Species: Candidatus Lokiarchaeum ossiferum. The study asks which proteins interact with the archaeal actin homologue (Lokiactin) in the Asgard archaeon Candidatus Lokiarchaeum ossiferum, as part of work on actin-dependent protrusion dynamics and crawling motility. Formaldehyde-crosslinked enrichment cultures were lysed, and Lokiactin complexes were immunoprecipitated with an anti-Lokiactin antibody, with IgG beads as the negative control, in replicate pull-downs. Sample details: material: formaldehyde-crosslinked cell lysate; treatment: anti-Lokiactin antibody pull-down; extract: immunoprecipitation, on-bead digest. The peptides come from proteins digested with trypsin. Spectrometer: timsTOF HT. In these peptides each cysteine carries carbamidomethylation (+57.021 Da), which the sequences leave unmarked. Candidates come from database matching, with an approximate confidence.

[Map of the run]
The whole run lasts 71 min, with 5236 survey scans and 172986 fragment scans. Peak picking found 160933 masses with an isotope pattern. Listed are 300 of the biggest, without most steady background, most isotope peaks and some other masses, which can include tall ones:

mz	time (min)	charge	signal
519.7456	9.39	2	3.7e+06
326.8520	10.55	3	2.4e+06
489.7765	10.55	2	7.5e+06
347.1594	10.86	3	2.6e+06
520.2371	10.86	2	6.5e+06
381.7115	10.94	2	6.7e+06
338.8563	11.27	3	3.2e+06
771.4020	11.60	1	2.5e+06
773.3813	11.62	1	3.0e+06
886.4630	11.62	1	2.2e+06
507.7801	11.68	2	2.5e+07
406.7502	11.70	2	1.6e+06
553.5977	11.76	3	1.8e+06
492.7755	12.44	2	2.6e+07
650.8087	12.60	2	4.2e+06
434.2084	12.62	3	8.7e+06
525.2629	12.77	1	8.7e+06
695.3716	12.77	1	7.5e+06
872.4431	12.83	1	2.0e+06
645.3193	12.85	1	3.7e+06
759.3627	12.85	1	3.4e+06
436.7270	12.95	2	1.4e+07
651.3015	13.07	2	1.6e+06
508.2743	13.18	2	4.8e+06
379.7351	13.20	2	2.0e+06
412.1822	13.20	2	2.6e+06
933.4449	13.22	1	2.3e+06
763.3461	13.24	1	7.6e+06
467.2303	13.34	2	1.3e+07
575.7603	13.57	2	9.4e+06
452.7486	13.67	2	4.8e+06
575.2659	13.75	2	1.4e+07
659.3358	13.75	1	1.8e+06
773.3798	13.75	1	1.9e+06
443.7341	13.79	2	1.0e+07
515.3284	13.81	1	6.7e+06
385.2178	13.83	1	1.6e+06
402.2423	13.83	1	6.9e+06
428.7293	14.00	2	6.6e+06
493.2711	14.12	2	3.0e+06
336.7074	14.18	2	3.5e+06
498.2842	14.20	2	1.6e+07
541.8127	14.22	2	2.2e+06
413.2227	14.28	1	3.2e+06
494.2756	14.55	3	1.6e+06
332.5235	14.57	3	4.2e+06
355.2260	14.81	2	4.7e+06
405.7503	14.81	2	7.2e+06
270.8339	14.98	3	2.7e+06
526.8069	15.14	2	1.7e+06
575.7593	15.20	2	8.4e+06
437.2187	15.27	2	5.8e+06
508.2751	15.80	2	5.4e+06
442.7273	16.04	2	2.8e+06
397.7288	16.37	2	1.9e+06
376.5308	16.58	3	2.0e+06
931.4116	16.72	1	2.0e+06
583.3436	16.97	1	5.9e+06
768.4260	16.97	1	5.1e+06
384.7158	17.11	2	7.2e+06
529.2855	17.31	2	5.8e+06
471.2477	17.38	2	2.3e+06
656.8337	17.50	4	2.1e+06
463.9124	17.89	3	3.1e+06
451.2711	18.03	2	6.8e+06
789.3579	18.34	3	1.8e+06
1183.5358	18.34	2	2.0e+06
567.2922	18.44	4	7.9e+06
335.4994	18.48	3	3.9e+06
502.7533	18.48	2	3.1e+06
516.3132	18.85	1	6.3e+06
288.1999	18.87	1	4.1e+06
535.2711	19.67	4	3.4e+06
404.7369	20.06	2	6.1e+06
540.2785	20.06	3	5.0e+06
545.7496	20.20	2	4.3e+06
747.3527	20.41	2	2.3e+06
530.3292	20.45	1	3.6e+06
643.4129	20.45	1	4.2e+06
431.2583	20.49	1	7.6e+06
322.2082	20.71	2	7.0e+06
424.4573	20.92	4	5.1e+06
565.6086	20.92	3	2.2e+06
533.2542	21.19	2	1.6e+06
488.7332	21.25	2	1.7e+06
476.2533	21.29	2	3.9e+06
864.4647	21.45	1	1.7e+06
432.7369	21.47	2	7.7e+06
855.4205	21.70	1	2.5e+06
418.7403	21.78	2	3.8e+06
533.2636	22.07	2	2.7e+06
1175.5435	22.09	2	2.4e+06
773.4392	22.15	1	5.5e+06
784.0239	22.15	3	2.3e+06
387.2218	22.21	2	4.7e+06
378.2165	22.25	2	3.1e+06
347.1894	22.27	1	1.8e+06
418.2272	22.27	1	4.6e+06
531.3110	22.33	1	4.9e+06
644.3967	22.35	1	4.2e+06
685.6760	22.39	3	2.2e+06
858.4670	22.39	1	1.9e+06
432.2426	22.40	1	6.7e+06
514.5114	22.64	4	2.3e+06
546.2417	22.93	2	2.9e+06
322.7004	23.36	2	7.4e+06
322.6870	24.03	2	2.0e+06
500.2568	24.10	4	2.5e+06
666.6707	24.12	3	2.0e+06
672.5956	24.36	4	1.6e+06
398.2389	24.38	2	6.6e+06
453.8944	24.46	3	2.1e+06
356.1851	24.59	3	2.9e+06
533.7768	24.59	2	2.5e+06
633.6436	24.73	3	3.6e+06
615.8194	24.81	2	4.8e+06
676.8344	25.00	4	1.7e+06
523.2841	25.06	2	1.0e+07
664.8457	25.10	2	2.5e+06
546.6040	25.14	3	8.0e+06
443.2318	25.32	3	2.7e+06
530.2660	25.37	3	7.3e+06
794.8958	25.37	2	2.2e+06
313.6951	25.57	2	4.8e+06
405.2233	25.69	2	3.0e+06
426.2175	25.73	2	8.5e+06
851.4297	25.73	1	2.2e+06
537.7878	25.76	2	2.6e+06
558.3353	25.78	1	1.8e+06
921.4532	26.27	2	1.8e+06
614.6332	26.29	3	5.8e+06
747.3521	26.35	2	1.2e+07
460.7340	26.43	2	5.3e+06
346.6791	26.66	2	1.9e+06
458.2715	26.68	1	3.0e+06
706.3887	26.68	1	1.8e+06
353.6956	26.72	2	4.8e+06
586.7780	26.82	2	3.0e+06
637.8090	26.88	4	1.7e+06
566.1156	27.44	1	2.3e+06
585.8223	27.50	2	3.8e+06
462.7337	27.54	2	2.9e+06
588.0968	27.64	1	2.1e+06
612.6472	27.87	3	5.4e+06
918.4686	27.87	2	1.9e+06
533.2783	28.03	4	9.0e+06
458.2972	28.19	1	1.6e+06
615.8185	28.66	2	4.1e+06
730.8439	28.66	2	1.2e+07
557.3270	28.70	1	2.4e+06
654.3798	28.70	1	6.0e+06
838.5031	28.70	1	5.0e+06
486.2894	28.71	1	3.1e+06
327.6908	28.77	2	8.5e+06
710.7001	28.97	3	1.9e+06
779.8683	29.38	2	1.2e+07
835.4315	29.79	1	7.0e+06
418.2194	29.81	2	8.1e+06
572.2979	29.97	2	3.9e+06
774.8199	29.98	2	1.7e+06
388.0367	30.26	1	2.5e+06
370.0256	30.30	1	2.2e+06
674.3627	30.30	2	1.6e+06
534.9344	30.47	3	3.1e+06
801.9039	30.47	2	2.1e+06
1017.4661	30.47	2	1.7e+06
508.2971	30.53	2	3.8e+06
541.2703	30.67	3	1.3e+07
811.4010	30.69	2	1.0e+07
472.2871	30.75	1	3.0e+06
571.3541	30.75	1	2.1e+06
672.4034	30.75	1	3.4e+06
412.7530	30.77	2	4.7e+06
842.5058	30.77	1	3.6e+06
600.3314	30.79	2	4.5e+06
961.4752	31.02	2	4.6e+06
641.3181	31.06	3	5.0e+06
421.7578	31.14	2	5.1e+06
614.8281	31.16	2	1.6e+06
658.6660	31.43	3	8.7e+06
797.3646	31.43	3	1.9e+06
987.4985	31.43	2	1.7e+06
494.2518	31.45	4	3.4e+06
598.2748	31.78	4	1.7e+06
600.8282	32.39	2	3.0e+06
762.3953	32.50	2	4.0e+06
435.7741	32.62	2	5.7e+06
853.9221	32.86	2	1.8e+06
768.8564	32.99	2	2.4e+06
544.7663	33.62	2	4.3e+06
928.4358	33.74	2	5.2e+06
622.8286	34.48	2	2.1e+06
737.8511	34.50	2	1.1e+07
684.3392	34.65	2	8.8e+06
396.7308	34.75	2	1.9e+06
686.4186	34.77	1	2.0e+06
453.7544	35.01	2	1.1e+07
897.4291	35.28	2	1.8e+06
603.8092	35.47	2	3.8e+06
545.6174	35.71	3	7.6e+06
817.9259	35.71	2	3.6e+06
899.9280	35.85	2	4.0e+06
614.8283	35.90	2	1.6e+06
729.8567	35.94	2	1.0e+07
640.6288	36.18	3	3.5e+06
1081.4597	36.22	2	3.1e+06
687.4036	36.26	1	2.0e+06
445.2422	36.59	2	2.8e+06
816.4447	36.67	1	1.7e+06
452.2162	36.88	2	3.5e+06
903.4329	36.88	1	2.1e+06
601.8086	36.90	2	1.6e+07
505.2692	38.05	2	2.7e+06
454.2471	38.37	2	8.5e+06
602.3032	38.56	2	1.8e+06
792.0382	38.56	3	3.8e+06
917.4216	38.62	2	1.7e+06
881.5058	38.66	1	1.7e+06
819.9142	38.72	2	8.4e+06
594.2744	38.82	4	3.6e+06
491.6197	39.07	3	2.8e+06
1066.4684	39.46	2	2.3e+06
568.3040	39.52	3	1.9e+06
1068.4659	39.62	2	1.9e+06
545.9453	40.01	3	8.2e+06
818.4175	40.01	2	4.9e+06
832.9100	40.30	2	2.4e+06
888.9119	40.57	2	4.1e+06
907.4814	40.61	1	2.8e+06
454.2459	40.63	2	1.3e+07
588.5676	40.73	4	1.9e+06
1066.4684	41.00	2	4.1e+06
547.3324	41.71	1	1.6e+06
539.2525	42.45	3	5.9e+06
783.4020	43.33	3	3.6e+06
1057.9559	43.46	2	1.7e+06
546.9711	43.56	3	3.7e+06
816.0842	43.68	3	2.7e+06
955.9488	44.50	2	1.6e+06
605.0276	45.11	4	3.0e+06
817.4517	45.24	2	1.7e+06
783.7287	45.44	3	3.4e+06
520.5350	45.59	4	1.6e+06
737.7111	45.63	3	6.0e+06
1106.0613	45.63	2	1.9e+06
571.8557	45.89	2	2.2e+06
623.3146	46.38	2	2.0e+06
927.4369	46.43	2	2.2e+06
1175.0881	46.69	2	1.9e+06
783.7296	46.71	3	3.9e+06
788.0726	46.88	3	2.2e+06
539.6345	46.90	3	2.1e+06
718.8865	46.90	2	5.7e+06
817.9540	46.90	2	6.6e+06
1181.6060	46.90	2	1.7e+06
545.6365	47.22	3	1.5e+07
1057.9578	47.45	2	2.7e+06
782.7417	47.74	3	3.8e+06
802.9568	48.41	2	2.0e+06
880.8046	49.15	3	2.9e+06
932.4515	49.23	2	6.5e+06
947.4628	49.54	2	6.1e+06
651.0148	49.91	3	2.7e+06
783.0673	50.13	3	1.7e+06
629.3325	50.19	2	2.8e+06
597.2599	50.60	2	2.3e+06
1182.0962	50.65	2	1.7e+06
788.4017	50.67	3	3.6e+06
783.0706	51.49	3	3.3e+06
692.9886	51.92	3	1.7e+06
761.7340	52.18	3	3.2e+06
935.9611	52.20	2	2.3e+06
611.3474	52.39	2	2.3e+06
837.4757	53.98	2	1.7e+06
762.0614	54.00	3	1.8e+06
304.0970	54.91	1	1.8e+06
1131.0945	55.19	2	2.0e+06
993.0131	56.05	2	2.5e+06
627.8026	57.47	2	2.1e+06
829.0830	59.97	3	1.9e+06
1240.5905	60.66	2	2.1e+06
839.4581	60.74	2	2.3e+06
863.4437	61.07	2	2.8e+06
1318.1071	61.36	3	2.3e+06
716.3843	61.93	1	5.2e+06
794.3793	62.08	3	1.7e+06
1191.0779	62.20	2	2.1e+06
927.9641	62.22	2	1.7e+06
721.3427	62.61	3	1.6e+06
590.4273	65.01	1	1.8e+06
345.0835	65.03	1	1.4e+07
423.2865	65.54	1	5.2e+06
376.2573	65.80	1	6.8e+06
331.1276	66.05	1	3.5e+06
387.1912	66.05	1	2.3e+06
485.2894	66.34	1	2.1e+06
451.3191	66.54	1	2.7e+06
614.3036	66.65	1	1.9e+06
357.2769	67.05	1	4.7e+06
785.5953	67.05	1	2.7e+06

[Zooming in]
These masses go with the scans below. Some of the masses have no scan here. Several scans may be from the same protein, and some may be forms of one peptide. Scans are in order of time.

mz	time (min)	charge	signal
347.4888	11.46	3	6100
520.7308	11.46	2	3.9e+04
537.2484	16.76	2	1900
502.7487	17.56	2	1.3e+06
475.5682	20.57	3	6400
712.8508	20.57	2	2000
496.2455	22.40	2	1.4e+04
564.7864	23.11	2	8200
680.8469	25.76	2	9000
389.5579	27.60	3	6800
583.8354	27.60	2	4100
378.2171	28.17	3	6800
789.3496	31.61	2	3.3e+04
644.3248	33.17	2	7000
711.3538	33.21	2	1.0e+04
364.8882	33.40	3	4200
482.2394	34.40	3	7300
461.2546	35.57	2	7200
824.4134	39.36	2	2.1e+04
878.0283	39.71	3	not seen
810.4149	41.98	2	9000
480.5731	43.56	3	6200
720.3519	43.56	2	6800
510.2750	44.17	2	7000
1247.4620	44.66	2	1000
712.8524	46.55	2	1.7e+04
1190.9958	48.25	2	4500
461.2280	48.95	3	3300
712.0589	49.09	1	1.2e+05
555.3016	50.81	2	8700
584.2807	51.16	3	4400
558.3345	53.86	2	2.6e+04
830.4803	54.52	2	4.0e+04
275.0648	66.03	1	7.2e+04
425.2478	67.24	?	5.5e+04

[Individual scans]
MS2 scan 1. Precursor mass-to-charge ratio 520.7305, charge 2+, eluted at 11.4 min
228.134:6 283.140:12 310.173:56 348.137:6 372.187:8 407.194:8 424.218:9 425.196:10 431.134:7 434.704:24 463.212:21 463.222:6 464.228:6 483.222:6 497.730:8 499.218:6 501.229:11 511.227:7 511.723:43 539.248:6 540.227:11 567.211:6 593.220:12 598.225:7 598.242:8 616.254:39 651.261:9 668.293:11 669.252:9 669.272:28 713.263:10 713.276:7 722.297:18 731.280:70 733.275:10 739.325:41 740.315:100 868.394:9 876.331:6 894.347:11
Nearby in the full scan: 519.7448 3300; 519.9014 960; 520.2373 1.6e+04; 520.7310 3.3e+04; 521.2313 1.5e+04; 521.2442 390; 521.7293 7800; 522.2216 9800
Labelled peaks: 283.140 b(3)-18, 310.173 y(2), 372.187 b(4), 425.196 y(3), 434.704 y(7)(2+), 463.212 y(8)(2+), 483.222 b(5)-18, 501.229 b(5), 511.723 parent-18(2+), 540.227 y(4), 598.242 b(6)-18, 616.254 b(6), 651.261 y(5)-18, 669.272 y(5), 713.276 b(7)-18, 722.297 y(6)-18, 731.280 b(7), 740.315 y(6), 868.394 y(7), 876.331 b(8)-18, 894.347 b(8)
Proposed peptides:
  N[+0.9840]GKAEDN[+0.9840]YK | 0.99

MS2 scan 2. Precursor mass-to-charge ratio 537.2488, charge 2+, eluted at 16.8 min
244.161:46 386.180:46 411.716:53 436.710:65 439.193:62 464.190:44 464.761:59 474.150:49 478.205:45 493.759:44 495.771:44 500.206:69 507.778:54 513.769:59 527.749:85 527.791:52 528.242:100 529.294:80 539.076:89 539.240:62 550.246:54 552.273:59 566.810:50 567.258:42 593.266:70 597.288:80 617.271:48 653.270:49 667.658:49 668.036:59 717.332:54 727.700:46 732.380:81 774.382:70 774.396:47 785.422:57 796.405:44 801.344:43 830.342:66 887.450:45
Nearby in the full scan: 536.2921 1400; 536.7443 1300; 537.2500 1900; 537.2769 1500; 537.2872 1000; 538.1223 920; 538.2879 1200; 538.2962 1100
Labelled peaks: 244.161 y(2), 386.180 y(6)(2+), 436.710 y(7)(2+), 439.193 b(4), 527.749 parent-18(2+), 528.242 parent-17(2+), 567.258 b(5), 617.271 y(5)-17
Proposed peptides:
  EATHQMMPK at M+1 | 0.95
Protein: Thermosome subunit alpha (NEF87_004053, A0ABY6HW68)

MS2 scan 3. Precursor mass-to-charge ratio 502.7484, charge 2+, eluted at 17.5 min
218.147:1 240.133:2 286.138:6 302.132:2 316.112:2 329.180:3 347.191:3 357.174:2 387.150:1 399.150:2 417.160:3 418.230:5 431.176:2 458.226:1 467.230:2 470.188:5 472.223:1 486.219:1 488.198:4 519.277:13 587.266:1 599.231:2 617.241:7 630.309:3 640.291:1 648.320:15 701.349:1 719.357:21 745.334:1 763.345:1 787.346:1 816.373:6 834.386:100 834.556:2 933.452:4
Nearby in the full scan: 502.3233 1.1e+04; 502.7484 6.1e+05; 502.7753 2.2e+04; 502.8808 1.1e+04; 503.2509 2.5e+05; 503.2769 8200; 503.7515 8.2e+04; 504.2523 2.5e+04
Labelled peaks: none
Proposed peptides: unknown

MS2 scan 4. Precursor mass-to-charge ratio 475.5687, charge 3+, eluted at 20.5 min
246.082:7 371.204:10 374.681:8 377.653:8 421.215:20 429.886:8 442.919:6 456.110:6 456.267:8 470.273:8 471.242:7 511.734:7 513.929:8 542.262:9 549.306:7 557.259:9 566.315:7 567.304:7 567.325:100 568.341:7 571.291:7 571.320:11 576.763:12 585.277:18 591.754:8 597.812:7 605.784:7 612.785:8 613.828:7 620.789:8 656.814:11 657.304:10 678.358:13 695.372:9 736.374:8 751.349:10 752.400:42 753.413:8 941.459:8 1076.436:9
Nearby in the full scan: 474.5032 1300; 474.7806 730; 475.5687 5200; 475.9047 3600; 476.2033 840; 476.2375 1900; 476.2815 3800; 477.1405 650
Labelled peaks: 371.204 y(3), 470.273 y(4), 542.262 b(6), 549.306 y(5)-18, 567.325 y(5), 576.763 y(11)-17(2+), 585.277 y(11)(2+), 620.789 y(12)(2+), 678.358 y(6)-17, 695.372 y(6), 752.400 y(7)
Proposed peptides:
  LAADNGMGQPVSHK | 0.99
Protein: Malate dehydrogenase (NEF87_004182, A0ABY6HWK7)

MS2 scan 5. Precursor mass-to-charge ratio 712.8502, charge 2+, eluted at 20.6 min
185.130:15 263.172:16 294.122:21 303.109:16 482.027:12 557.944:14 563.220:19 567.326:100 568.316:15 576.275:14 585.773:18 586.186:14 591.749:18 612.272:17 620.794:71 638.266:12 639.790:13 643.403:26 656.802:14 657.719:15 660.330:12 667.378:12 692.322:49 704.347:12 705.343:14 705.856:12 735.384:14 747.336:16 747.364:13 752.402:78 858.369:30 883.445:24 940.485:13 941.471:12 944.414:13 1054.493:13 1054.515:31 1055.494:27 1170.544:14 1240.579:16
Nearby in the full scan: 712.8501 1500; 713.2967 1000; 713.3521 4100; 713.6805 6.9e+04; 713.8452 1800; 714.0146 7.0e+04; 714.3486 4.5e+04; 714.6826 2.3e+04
The same neutral mass as scan 4, in a different charge state and at about the same time. The peaks in common include that scan's y(5), y(7) and y(12)(2+).
Labelled peaks: 185.130 b(2), 567.326 y(5), 576.275 y(11)-18(2+), 612.272 y(12)-17(2+), 620.794 y(12)(2+), 639.790 b(13)(2+), 704.347 parent-17(2+), 735.384 y(7)-17, 752.402 y(7), 858.369 b(9), 883.445 y(8), 940.485 y(9), 1054.493 b(11), 1054.515 y(10), 1240.579 y(12)
Proposed peptides:
  LAADNGMGQPVSHK | 0.99
Protein: Malate dehydrogenase (NEF87_004182, A0ABY6HWK7)

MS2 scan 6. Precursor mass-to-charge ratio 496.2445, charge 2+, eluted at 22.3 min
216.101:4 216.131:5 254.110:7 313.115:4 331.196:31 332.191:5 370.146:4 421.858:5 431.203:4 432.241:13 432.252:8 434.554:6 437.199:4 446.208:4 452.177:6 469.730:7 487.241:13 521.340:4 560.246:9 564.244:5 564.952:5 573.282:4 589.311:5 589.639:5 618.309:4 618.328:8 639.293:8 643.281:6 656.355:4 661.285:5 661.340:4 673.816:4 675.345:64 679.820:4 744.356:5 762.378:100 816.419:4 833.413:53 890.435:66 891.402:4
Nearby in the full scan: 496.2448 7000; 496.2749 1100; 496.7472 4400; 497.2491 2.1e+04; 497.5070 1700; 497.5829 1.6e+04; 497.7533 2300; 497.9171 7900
Labelled peaks: 216.131 y(2)-18, 331.196 y(3), 432.241 y(4), 487.241 parent-18(2+), 560.246 b(6), 618.328 y(5), 643.281 b(7)-18, 675.345 y(6), 762.378 y(7), 833.413 y(8), 890.435 y(9)
Proposed peptides:
  TGASGWTPSK | 0.99
Protein: UBC core domain-containing protein (NEF87_003384, A0ABY6HXC4)

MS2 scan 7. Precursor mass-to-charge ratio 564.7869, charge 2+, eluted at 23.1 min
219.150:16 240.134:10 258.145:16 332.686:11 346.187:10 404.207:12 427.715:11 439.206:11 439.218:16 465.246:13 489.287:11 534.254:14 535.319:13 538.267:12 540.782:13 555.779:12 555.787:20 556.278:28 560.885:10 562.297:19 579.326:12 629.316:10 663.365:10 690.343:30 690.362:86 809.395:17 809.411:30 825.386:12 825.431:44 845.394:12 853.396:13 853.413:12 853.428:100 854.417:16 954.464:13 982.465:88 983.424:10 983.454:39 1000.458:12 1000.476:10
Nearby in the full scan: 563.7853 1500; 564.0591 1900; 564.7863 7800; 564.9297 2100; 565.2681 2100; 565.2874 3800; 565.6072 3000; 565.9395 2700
Labelled peaks: 258.145 y(2)-18, 439.218 y(3), 534.254 internal LEQY, 555.779 parent-18(2+), 556.278 parent-17(2+), 562.297 b(4), 690.362 b(5), 809.411 y(6), 825.431 a(6), 853.413 b(6), 954.464 a(7), 982.465 b(7)
Proposed peptides:
  YRLEQYEK | 0.95
Protein: Tungsten-containing aldehyde ferredoxin oxidoreductase (NEF87_000081, A0ABY6HJT9)

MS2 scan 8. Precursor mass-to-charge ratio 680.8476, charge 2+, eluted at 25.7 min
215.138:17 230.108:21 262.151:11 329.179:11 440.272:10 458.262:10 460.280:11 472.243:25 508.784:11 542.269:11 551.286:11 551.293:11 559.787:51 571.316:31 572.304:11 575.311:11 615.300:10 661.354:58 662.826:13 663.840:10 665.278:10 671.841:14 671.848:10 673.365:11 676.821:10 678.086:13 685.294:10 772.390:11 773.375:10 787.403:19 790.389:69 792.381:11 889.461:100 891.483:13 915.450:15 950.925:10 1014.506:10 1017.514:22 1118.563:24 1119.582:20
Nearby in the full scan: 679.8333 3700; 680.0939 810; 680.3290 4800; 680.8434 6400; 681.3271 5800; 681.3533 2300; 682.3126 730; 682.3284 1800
Labelled peaks: 215.138 a(2), 329.179 y(3)-18, 472.243 b(4), 551.286 y(10)-17(2+), 559.787 y(10)(2+), 571.316 b(5), 615.300 y(11)-18(2+), 661.354 y(6), 671.848 parent-18(2+), 772.390 y(7)-18, 773.375 y(7)-17, 790.389 y(7), 889.461 y(8), 915.450 b(8), 1014.506 b(9), 1017.514 y(9), 1118.563 y(10)
Proposed peptides:
  IETQVESQVEAK | 0.99
Protein: Uncharacterized protein (NEF87_001340, A0ABY6HNH3)

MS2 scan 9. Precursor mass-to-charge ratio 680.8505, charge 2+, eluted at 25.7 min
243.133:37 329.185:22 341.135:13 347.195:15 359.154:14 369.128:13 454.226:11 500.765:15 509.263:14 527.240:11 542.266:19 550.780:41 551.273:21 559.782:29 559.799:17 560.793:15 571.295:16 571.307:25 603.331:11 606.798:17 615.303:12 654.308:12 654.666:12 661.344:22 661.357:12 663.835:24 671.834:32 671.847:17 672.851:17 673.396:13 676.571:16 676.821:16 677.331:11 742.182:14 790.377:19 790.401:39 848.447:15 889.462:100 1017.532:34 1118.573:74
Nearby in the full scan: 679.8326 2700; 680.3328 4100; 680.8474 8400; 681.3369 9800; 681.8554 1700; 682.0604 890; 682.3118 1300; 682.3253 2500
The same precursor as scan 8 and at about the same time. Recurring here: that scan's b(5), y(6), y(7), y(8), y(9), y(10) and y(10)(2+).
Labelled peaks: 243.133 b(2), 329.185 y(3)-18, 347.195 y(3), 359.154 internal ETQ, 454.226 b(4)-18, 509.263 y(9)(2+), 550.780 y(10)-18(2+), 551.273 y(10)-17(2+), 559.782 y(10)(2+), 571.307 b(5), 615.303 y(11)-18(2+), 661.357 y(6), 671.847 parent-18(2+), 790.401 y(7), 889.462 y(8), 1017.532 y(9), 1118.573 y(10)
Proposed peptides:
  IETQVESQVEAK | 0.99
Protein: Uncharacterized protein (NEF87_001340, A0ABY6HNH3)

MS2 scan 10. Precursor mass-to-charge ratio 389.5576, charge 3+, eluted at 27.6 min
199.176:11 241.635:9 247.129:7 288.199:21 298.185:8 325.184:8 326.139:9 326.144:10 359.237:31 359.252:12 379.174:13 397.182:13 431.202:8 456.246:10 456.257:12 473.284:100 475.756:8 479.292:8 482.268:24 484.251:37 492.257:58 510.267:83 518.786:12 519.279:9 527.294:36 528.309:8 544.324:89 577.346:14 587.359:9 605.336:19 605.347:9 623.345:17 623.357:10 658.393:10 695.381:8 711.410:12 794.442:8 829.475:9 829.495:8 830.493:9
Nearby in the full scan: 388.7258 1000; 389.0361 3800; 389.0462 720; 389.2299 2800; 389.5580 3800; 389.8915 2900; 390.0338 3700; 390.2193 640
Labelled peaks: 288.199 y(2), 326.144 internal SHT, 359.237 y(3), 397.182 internal SHTA, 456.257 y(4)-17, 473.284 y(4), 492.257 b(5)-18, 510.267 b(5), 518.786 y(10)-17(2+), 527.294 y(10)(2+), 544.324 y(5), 605.336 b(6)-18, 623.357 b(6), 711.410 y(7)-17, 829.495 y(8)
Proposed peptides:
  ISHTALANAIR | 0.99
Protein: Large ribosomal subunit protein eL34 (rpl34e, A0ABY6HPX8)

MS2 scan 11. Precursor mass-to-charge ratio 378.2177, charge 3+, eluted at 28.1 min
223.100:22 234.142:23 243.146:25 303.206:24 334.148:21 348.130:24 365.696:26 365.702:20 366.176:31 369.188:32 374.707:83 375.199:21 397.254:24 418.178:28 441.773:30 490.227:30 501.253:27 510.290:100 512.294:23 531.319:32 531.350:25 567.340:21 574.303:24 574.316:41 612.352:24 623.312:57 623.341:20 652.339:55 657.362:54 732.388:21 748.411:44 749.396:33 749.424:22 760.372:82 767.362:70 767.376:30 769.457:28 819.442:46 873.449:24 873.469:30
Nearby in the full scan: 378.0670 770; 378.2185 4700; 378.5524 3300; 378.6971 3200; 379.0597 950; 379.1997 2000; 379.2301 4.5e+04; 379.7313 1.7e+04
Labelled peaks: 365.702 y(6)-18(2+), 366.176 internal DHL, 374.707 y(6)(2+), 397.254 y(3), 510.290 y(9)(2+), 748.411 y(6), 819.442 y(7), 873.449 b(8)
Proposed peptides:
  ISLAHVDHLK | 0.90
Protein: GTP-binding protein (NEF87_000412, A0ABY6HML5)

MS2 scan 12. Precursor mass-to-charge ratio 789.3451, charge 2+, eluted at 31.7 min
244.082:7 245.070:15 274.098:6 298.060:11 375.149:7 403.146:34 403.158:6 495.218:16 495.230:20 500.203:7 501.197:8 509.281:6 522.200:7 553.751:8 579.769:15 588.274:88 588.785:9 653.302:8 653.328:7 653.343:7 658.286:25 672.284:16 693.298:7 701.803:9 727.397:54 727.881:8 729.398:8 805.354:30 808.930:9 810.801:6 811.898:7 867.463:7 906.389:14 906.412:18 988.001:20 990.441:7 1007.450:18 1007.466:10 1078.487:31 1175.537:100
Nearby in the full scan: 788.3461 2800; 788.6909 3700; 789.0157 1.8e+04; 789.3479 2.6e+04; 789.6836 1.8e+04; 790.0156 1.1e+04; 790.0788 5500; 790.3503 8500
Labelled peaks: 375.149 a(4), 403.146 b(4), 495.218 y(4), 500.203 b(5), 588.274 y(10)(2+), 658.286 y(5), 672.284 b(7), 805.354 y(6), 1007.450 y(8), 1078.487 y(9), 1175.537 y(10)
Proposed peptides:
  SADEPATTFYSCTK | 0.99
Protein: Transcription factor S (NEF87_001564, A0ABY6HP41)

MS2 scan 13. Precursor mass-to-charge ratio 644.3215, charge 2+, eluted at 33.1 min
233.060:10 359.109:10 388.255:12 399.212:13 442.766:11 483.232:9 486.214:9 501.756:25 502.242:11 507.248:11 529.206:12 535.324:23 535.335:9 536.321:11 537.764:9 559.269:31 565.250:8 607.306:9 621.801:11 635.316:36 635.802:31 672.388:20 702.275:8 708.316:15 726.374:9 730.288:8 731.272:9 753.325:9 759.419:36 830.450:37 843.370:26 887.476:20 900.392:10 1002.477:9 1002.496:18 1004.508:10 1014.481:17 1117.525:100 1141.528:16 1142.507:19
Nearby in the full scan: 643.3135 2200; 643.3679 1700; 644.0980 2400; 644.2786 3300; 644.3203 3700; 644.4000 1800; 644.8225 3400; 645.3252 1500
Labelled peaks: 388.255 y(3), 501.756 y(9)(2+), 535.324 y(4), 559.269 y(10)(2+), 607.306 y(11)-17(2+), 635.316 parent-18(2+), 635.802 parent-17(2+), 672.388 y(5), 753.325 b(8), 759.419 y(6), 830.450 y(7), 887.476 y(8), 900.392 b(9), 1002.496 y(9), 1117.525 y(10), 1141.528 b(11)
Proposed peptides:
  GIDDGASHFLQK | 0.99
Protein: Thermosome subunit alpha (NEF87_004053, A0ABY6HW68)

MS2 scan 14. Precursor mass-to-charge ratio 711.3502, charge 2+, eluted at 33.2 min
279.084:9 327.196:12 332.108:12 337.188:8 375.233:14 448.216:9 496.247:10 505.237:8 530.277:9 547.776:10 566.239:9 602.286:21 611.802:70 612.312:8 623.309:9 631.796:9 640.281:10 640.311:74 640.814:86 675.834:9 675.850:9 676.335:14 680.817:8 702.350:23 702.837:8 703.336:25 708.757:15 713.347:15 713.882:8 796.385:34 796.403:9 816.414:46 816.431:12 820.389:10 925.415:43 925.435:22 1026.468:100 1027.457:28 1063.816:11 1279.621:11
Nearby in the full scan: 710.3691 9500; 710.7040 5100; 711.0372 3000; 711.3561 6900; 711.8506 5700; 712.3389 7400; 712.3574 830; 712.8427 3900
Labelled peaks: 375.233 y(3), 611.802 y(10)(2+), 631.796 y(11)-17(2+), 640.311 y(11)(2+), 640.814 y(11)(2+) M+1, 675.834 y(12)(2+), 676.335 y(12)(2+) M+1, 702.350 parent-18(2+), 702.837 parent-17(2+), 796.385 y(6), 925.435 y(7), 1026.468 y(8), 1279.621 y(11)
Proposed peptides:
  AAGPVTEEEYLSR | 0.99
Protein: Tungsten-containing aldehyde ferredoxin oxidoreductase (NEF87_000081, A0ABY6HJT9)
Likely co-fragmented peptide: SEDYIITPQSDR, 2+, precursor 712.34. Ions: 332.108 b(3), 505.237 y(4), 602.286 y(5), 703.336 y(6)

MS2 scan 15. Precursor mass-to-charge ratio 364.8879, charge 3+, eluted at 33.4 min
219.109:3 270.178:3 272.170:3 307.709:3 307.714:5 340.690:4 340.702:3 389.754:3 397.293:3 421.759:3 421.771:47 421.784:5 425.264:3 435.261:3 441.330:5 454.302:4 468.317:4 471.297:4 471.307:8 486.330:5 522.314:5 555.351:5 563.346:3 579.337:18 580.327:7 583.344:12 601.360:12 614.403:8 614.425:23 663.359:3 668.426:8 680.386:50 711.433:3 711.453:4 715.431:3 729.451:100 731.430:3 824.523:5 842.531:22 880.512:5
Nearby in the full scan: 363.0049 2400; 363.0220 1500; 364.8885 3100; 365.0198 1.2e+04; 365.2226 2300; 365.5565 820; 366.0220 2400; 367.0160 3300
Labelled peaks: 272.170 y(2), 340.690 y(6)(2+), 522.314 y(4), 579.337 y(5), 663.359 y(6)-17, 680.386 y(6), 880.512 y(8)
Proposed peptides:
  IVSITGLHPR | 0.99
Protein: Bifunctional protein GlmU (NEF87_004331, A0ABY6HZN9)

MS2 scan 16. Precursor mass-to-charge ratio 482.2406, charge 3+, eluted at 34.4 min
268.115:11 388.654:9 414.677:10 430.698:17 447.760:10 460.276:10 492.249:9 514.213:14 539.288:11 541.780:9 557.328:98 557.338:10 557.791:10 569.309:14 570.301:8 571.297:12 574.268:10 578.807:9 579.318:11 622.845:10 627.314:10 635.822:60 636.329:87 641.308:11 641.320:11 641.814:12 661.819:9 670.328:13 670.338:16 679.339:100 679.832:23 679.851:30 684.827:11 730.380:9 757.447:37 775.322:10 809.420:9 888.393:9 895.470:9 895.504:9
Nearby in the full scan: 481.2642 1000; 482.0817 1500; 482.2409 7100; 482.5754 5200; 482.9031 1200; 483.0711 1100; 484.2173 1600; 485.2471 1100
Labelled peaks: 447.760 y(8)(2+), 460.276 y(4), 557.328 y(5), 569.309 y(10)-18(2+), 627.314 y(11)-17(2+), 635.822 y(11)(2+), 636.329 y(11)(2+) M+1, 670.338 y(12)-18(2+), 679.339 y(12)(2+), 757.447 y(7), 888.393 b(8)
Proposed peptides:
  SSDNFHSLPLEAK | 0.99
Protein: Uncharacterized protein (NEF87_002801, A0ABY6HV94)

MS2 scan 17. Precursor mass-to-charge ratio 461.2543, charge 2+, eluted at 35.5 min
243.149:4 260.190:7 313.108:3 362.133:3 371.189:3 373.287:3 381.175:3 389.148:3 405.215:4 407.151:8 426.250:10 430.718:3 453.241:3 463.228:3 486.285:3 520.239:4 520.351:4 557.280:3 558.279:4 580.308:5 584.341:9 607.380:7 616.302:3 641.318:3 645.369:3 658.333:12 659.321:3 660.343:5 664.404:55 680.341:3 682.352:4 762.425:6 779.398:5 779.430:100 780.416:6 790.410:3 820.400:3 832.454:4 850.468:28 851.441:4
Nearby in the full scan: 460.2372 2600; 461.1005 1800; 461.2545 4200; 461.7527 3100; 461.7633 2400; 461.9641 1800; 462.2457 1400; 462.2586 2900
Labelled peaks: 373.287 y(3), 405.215 internal GSFI, 520.351 y(4), 607.380 y(5), 664.404 y(6), 779.430 y(7), 832.454 y(8)-18, 850.468 y(8)
Proposed peptides:
  AADGSFILK | 0.99
Protein: Transcription factor S (NEF87_001564, A0ABY6HP41)

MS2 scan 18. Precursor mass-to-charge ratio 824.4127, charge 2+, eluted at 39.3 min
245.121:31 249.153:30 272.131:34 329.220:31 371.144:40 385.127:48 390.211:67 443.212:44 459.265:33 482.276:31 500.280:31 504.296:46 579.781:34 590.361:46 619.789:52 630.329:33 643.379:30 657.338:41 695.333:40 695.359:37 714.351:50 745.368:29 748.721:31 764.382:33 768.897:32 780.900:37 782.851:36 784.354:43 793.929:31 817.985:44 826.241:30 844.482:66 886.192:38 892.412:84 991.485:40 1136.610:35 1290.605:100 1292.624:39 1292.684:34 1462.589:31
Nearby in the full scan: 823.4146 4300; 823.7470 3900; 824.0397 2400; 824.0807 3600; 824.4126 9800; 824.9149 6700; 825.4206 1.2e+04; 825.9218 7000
Labelled peaks: 390.211 y(3), 579.781 y(11)-18(2+), 695.333 y(14)(2+), 745.368 y(6)-18, 892.412 y(7), 991.485 y(8), 1290.605 y(13)
Proposed peptides:
  SAVVGGGGAVEMELSQR at M+1 | 0.80
  none of these | 0.20
Protein: Thermosome subunit alpha (NEF87_004053, A0ABY6HW68), if the peptide is right

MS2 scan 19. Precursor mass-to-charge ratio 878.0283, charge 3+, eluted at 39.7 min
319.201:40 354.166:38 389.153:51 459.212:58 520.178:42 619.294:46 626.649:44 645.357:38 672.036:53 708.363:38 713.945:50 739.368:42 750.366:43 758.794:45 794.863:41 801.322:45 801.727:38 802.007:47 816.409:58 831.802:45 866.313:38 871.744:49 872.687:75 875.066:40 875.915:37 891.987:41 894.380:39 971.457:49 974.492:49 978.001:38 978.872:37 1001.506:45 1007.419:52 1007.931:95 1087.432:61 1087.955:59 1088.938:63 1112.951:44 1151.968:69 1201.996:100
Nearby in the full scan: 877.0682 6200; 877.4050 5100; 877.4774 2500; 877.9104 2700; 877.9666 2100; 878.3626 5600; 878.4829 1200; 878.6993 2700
Labelled peaks: 459.212 b(4), 894.380 y(14)(2+), 971.457 y(7), 1007.419 y(16)(2+), 1087.432 y(17)(2+), 1151.968 y(18)(2+)
Proposed peptides:
  TEVECPECGHDEAFYEQFQTR | 0.90
Protein: Transcription factor S (NEF87_001564, A0ABY6HP41)

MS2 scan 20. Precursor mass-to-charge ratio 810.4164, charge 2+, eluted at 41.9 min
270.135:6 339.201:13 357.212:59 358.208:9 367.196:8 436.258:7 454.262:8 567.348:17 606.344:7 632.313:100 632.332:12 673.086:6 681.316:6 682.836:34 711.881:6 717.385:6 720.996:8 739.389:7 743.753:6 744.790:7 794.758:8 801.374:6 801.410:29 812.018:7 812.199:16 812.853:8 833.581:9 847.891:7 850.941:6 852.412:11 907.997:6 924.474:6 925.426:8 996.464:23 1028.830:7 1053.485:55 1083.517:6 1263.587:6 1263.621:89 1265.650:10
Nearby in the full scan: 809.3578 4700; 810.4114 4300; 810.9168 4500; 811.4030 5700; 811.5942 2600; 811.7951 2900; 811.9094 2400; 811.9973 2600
Labelled peaks: 339.201 b(4)-18, 357.212 b(4), 367.196 y(3), 436.258 b(5)-18, 454.262 b(5), 567.348 b(6), 632.313 y(13)(2+), 682.836 y(14)(2+), 739.389 y(15)(2+), 801.410 parent-18(2+), 852.412 y(8), 996.464 y(10), 1053.485 y(11), 1083.517 b(12), 1263.621 y(13)
Proposed peptides:
  AALTPLGGSGEELGGYK | 0.99
Protein: Malate dehydrogenase (NEF87_004182, A0ABY6HWK7)

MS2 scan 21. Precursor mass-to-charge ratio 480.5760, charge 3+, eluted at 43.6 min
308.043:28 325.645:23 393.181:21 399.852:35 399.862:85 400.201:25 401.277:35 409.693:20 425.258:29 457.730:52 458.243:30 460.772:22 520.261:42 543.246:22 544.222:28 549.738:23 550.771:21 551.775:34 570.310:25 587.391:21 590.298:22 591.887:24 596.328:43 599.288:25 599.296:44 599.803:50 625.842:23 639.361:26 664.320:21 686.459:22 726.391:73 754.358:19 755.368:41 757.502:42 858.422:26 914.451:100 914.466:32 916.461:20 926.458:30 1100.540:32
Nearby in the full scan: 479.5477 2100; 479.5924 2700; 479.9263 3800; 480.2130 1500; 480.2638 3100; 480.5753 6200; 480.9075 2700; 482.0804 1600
Labelled peaks: 425.258 y(3), 457.730 y(8)(2+), 550.771 y(9)(2+), 599.296 y(10)(2+), 599.803 y(10)(2+) M+1, 639.361 y(5), 726.391 y(6), 914.451 y(8), 1100.540 y(9)
Proposed peptides:
  LEPWGMSVDHLR | 0.99
Protein: UBC core domain-containing protein (NEF87_003384, A0ABY6HXC4)

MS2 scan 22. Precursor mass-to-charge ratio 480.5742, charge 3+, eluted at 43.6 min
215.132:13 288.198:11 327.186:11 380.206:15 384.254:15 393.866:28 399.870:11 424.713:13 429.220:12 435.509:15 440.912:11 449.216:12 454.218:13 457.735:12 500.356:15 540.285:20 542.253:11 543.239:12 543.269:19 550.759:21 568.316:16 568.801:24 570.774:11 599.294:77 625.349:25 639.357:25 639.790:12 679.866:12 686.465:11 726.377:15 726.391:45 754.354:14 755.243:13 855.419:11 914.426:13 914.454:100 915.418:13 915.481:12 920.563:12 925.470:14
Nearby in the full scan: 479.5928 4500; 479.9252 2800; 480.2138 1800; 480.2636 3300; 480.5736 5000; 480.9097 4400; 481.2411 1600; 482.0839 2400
The same precursor as scan 21 and at about the same time. Recurring here: scan 21's y(5), y(6), y(8), y(8)(2+), y(9)(2+) and y(10)(2+).
Labelled peaks: 288.198 y(2), 429.220 y(7)(2+), 449.216 y(8)-17(2+), 457.735 y(8)(2+), 540.285 y(4), 542.253 y(9)-17(2+), 550.759 y(9)(2+), 599.294 y(10)(2+), 639.357 y(5), 726.391 y(6), 914.454 y(8)
Proposed peptides:
  LEPWGMSVDHLR | 0.99
Protein: UBC core domain-containing protein (NEF87_003384, A0ABY6HXC4)

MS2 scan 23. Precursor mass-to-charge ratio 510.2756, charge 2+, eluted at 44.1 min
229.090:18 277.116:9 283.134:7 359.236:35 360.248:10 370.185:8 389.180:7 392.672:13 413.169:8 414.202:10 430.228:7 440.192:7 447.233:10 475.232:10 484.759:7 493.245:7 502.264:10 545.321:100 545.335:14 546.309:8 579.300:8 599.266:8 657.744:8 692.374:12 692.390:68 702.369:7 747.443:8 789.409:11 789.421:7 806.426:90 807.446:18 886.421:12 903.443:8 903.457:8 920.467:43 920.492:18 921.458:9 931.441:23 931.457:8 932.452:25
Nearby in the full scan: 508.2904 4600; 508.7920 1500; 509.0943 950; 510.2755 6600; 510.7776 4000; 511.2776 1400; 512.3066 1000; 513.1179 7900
Labelled peaks: 359.236 y(3), 447.233 a(4), 475.232 b(4), 545.321 y(4), 692.390 y(5), 789.409 y(6)-17, 806.426 y(6), 903.443 y(7)-17, 920.467 y(7)
Proposed peptides:
  VNNFWAIR | 0.99
Protein: Uncharacterized protein (NEF87_001340, A0ABY6HNH3)

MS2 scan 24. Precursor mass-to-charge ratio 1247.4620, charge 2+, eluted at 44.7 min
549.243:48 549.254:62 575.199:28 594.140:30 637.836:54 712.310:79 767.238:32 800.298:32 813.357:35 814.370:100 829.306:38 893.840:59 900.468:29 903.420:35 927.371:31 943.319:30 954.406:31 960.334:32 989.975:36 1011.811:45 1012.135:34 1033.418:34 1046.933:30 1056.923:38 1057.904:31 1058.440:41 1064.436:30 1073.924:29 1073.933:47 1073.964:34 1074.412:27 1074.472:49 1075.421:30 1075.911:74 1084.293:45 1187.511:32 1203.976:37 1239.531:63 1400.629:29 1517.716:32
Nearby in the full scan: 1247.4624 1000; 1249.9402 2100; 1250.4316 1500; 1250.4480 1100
Labelled peaks: none
Proposed peptides: no confident match

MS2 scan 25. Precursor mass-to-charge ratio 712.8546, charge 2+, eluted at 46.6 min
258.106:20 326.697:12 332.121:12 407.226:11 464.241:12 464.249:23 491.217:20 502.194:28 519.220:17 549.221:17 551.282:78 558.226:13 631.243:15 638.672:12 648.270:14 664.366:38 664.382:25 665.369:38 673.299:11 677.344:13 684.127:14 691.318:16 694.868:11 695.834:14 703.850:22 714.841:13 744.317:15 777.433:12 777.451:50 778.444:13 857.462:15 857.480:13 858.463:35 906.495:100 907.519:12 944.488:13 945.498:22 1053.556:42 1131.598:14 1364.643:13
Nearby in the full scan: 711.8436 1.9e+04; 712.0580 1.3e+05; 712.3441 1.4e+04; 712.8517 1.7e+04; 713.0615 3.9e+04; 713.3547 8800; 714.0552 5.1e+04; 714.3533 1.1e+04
Labelled peaks: 258.106 b(3), 407.226 y(3), 464.249 y(4), 502.194 b(5)-17, 519.220 b(5), 551.282 y(5), 631.243 b(6)-17, 648.270 b(6), 664.366 y(6), 677.344 y(12)(2+), 703.850 parent-18(2+), 744.317 b(7)-17, 777.451 y(7), 906.495 y(8), 1053.556 y(9)
Proposed peptides:
  AADNFELLSGPYK | 0.99
Protein: Tungsten-containing aldehyde ferredoxin oxidoreductase (NEF87_000081, A0ABY6HJT9)

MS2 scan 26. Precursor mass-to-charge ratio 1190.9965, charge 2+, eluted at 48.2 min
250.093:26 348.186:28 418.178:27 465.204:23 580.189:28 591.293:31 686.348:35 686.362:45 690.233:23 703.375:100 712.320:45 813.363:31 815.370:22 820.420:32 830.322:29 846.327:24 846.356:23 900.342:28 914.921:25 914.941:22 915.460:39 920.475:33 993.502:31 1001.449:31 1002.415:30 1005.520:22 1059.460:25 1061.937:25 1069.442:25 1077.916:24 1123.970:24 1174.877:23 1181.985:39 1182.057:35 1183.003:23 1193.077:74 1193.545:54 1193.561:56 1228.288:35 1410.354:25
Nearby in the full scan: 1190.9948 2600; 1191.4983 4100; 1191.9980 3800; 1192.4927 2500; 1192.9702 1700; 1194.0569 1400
Labelled peaks: 348.186 b(3), 465.204 y(4), 686.348 b(6)-17, 703.375 b(6), 900.342 y(8), 915.460 b(8), 1181.985 parent-18(2+)
Proposed peptides:
  FLSQNLPDGCWYGCSMSCAK | 0.90
Protein: Tungsten-containing aldehyde ferredoxin oxidoreductase (NEF87_000081, A0ABY6HJT9)

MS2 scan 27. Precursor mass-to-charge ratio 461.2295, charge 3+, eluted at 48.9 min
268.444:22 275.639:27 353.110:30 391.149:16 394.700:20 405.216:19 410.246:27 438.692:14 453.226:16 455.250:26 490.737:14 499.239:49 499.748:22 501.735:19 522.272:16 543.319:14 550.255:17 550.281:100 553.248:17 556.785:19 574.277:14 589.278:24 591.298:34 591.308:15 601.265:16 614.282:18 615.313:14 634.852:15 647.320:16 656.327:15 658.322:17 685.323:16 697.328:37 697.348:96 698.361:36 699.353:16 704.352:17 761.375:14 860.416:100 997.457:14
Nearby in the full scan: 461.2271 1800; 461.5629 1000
Labelled peaks: 275.639 y(4)(2+), 453.226 y(3), 499.239 y(7)(2+), 522.272 b(5), 550.281 y(4), 591.298 y(9)(2+), 647.320 y(10)-17(2+), 685.323 b(6), 697.348 y(5), 860.416 y(6), 997.457 y(7)
Proposed peptides:
  AEALHYFPMFR | 0.99
Protein: Tungsten-containing aldehyde ferredoxin oxidoreductase (NEF87_000081, A0ABY6HJT9)

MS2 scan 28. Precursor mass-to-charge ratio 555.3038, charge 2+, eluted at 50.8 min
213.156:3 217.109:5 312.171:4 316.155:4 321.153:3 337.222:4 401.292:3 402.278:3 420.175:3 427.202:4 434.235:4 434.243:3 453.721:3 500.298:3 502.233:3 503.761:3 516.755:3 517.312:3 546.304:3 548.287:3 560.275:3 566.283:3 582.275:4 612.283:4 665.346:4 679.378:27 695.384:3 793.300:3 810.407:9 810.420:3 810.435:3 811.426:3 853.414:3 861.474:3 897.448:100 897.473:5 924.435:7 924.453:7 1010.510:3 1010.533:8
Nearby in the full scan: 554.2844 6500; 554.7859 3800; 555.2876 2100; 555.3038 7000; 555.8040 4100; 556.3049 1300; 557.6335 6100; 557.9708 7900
Labelled peaks: 213.156 b(2), 401.292 y(3), 546.304 parent-18(2+), 679.378 y(5), 810.420 y(6), 897.448 y(7), 1010.533 y(8)
Proposed peptides:
  VISMYDIIR | 0.99
Protein: Uncharacterized protein (NEF87_002801, A0ABY6HV94)

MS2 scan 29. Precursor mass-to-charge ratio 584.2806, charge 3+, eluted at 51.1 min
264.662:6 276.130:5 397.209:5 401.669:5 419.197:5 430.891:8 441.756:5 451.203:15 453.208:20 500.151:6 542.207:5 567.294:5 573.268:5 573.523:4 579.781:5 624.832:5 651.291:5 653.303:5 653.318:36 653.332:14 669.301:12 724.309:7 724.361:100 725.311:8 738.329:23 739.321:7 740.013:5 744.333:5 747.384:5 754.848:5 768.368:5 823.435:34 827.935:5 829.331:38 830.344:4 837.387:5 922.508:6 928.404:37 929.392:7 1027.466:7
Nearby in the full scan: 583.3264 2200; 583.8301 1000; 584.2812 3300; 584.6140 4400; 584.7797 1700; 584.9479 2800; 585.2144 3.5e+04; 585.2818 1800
Labelled peaks: 453.208 y(3), 651.291 b(6)-18, 669.301 b(6), 724.361 y(6), 823.435 y(7), 829.331 b(7), 928.404 b(8), 1027.466 b(9)
Proposed peptides:
  TMHDALCVVASIYDR | 0.90
Protein: Thermosome subunit alpha (NEF87_004053, A0ABY6HW68)

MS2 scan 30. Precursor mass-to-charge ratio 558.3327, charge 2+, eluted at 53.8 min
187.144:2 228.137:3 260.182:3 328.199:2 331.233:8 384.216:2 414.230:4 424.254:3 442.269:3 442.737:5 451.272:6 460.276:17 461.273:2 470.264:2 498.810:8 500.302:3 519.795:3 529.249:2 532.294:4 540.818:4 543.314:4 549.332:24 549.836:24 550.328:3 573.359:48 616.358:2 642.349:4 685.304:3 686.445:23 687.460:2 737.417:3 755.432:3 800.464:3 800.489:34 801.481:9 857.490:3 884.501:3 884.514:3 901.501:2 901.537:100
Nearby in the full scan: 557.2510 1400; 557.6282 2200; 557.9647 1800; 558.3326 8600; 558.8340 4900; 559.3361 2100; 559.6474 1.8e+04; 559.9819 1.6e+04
Labelled peaks: 187.144 a(2), 331.233 y(3), 442.269 y(4)-18, 451.272 y(8)(2+), 460.276 y(4), 470.264 internal NIIE, 498.810 y(9)-18(2+), 543.314 b(5), 549.332 parent-18(2+), 549.836 parent-18(2+) M+1, 573.359 y(5), 686.445 y(6), 800.489 y(7), 884.514 y(8)-17, 901.537 y(8)
Proposed peptides:
  TLTNIIEALK | 0.99
Protein: UBC core domain-containing protein (NEF87_003384, A0ABY6HXC4)

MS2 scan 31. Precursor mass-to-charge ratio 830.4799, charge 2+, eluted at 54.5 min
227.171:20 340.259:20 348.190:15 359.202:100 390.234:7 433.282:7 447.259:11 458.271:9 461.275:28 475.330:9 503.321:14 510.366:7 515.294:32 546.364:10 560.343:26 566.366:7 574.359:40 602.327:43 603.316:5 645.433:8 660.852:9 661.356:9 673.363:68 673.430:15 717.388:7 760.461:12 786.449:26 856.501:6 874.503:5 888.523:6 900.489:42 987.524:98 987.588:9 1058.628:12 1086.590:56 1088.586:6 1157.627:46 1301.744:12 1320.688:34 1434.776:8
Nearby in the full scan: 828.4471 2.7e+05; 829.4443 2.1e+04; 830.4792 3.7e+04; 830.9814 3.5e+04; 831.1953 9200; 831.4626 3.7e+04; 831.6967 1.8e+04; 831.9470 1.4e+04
Labelled peaks: 359.202 y(3), 447.259 b(4), 458.271 y(4), 515.294 y(5), 602.327 y(6), 673.363 y(7), 786.449 y(8), 856.501 b(8)-18, 874.503 b(8), 987.588 b(9), 1058.628 b(10), 1301.744 b(13)
Proposed peptides:
  GLIYRASLLASGVPSR | 0.40
  none of these | 0.60

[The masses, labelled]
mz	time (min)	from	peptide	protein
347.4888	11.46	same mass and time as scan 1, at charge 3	N[+0.9840]GKAEDN[+0.9840]YK	-
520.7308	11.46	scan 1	N[+0.9840]GKAEDN[+0.9840]YK	-
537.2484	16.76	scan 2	EATHQMMPK at M+1	Thermosome subunit alpha (A0ABY6HW68)
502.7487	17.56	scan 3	unknown	-
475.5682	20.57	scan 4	LAADNGMGQPVSHK	Malate dehydrogenase (A0ABY6HWK7)
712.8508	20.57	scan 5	LAADNGMGQPVSHK	Malate dehydrogenase (A0ABY6HWK7)
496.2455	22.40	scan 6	TGASGWTPSK	UBC core domain-containing protein (A0ABY6HXC4)
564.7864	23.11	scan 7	YRLEQYEK	Tungsten-containing aldehyde ferredoxin oxidoreductase (A0ABY6HJT9)
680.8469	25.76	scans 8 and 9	IETQVESQVEAK	Uncharacterized protein (A0ABY6HNH3)
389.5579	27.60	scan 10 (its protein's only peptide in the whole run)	ISHTALANAIR	rpl34e (rests on one peptide)
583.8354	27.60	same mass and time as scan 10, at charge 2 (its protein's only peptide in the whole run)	ISHTALANAIR	rpl34e (rests on one peptide)
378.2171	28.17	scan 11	ISLAHVDHLK	GTP-binding protein (A0ABY6HML5)
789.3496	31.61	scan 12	SADEPATTFYSCTK	Transcription factor S (A0ABY6HP41)
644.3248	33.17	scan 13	GIDDGASHFLQK	Thermosome subunit alpha (A0ABY6HW68)
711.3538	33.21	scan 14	AAGPVTEEEYLSR	Tungsten-containing aldehyde ferredoxin oxidoreductase (A0ABY6HJT9)
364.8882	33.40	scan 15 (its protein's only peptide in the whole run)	IVSITGLHPR	Bifunctional protein GlmU (A0ABY6HZN9) (rests on one peptide)
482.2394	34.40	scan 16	SSDNFHSLPLEAK	Uncharacterized protein (A0ABY6HV94)
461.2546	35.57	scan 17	AADGSFILK	Transcription factor S (A0ABY6HP41)
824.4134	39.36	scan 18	SAVVGGGGAVEMELSQR at M+1 (uncertain)	Thermosome subunit alpha (A0ABY6HW68), if the peptide is right
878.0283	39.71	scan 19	TEVECPECGHDEAFYEQFQTR	Transcription factor S (A0ABY6HP41)
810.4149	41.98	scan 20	AALTPLGGSGEELGGYK	Malate dehydrogenase (A0ABY6HWK7)
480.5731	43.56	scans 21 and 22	LEPWGMSVDHLR	UBC core domain-containing protein (A0ABY6HXC4)
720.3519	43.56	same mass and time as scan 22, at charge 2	LEPWGMSVDHLR	UBC core domain-containing protein (A0ABY6HXC4)
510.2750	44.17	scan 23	VNNFWAIR	Uncharacterized protein (A0ABY6HNH3)
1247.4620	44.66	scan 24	unknown	-
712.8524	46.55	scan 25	AADNFELLSGPYK	Tungsten-containing aldehyde ferredoxin oxidoreductase (A0ABY6HJT9)
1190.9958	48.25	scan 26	FLSQNLPDGCWYGCSMSCAK	Tungsten-containing aldehyde ferredoxin oxidoreductase (A0ABY6HJT9)
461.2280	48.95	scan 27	AEALHYFPMFR	Tungsten-containing aldehyde ferredoxin oxidoreductase (A0ABY6HJT9)
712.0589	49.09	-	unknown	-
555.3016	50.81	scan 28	VISMYDIIR	Uncharacterized protein (A0ABY6HV94)
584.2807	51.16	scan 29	TMHDALCVVASIYDR	Thermosome subunit alpha (A0ABY6HW68)
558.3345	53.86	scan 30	TLTNIIEALK	UBC core domain-containing protein (A0ABY6HXC4)
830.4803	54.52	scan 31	GLIYRASLLASGVPSR (only a guess)	-
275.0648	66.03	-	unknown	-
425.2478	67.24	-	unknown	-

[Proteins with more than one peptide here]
- Scans 2, 13 and 29: 3 peptides of Thermosome subunit alpha (NEF87_004053, A0ABY6HW68). These scans cover residues 221-229, 293-304 and 387-401 of its 545 residues. Scan 18 may belong here too.
- Scans 4, 5 and 20: 2 peptides of Malate dehydrogenase (NEF87_004182, A0ABY6HWK7). These scans cover residues 85-98 and 232-248 of its 390 residues.
- Scans 6, 21, 22 and 30: 3 peptides of UBC core domain-containing protein (NEF87_003384, A0ABY6HXC4). These scans cover residues 29-40 and 112-131 of its 176 residues.
- Scans 7, 14, 25, 26 and 27: 5 peptides of Tungsten-containing aldehyde ferredoxin oxidoreductase (NEF87_000081, A0ABY6HJT9). These scans cover residues 323-355, 532-542, 630-642 and 673-680 of its 720 residues.
- Scans 8, 9 and 23: 2 peptides of Uncharacterized protein (NEF87_001340, A0ABY6HNH3). These scans cover residues 28-35 and 232-243 of its 290 residues.
- Scans 12, 17 and 19: 3 peptides of Transcription factor S (NEF87_001564, A0ABY6HP41). These scans cover residues 17-25 and 72-106 of its 114 residues.
- Scans 16 and 28: 2 peptides of Uncharacterized protein (NEF87_002801, A0ABY6HV94). These scans cover residues 107-119 and 196-204 of its 294 residues.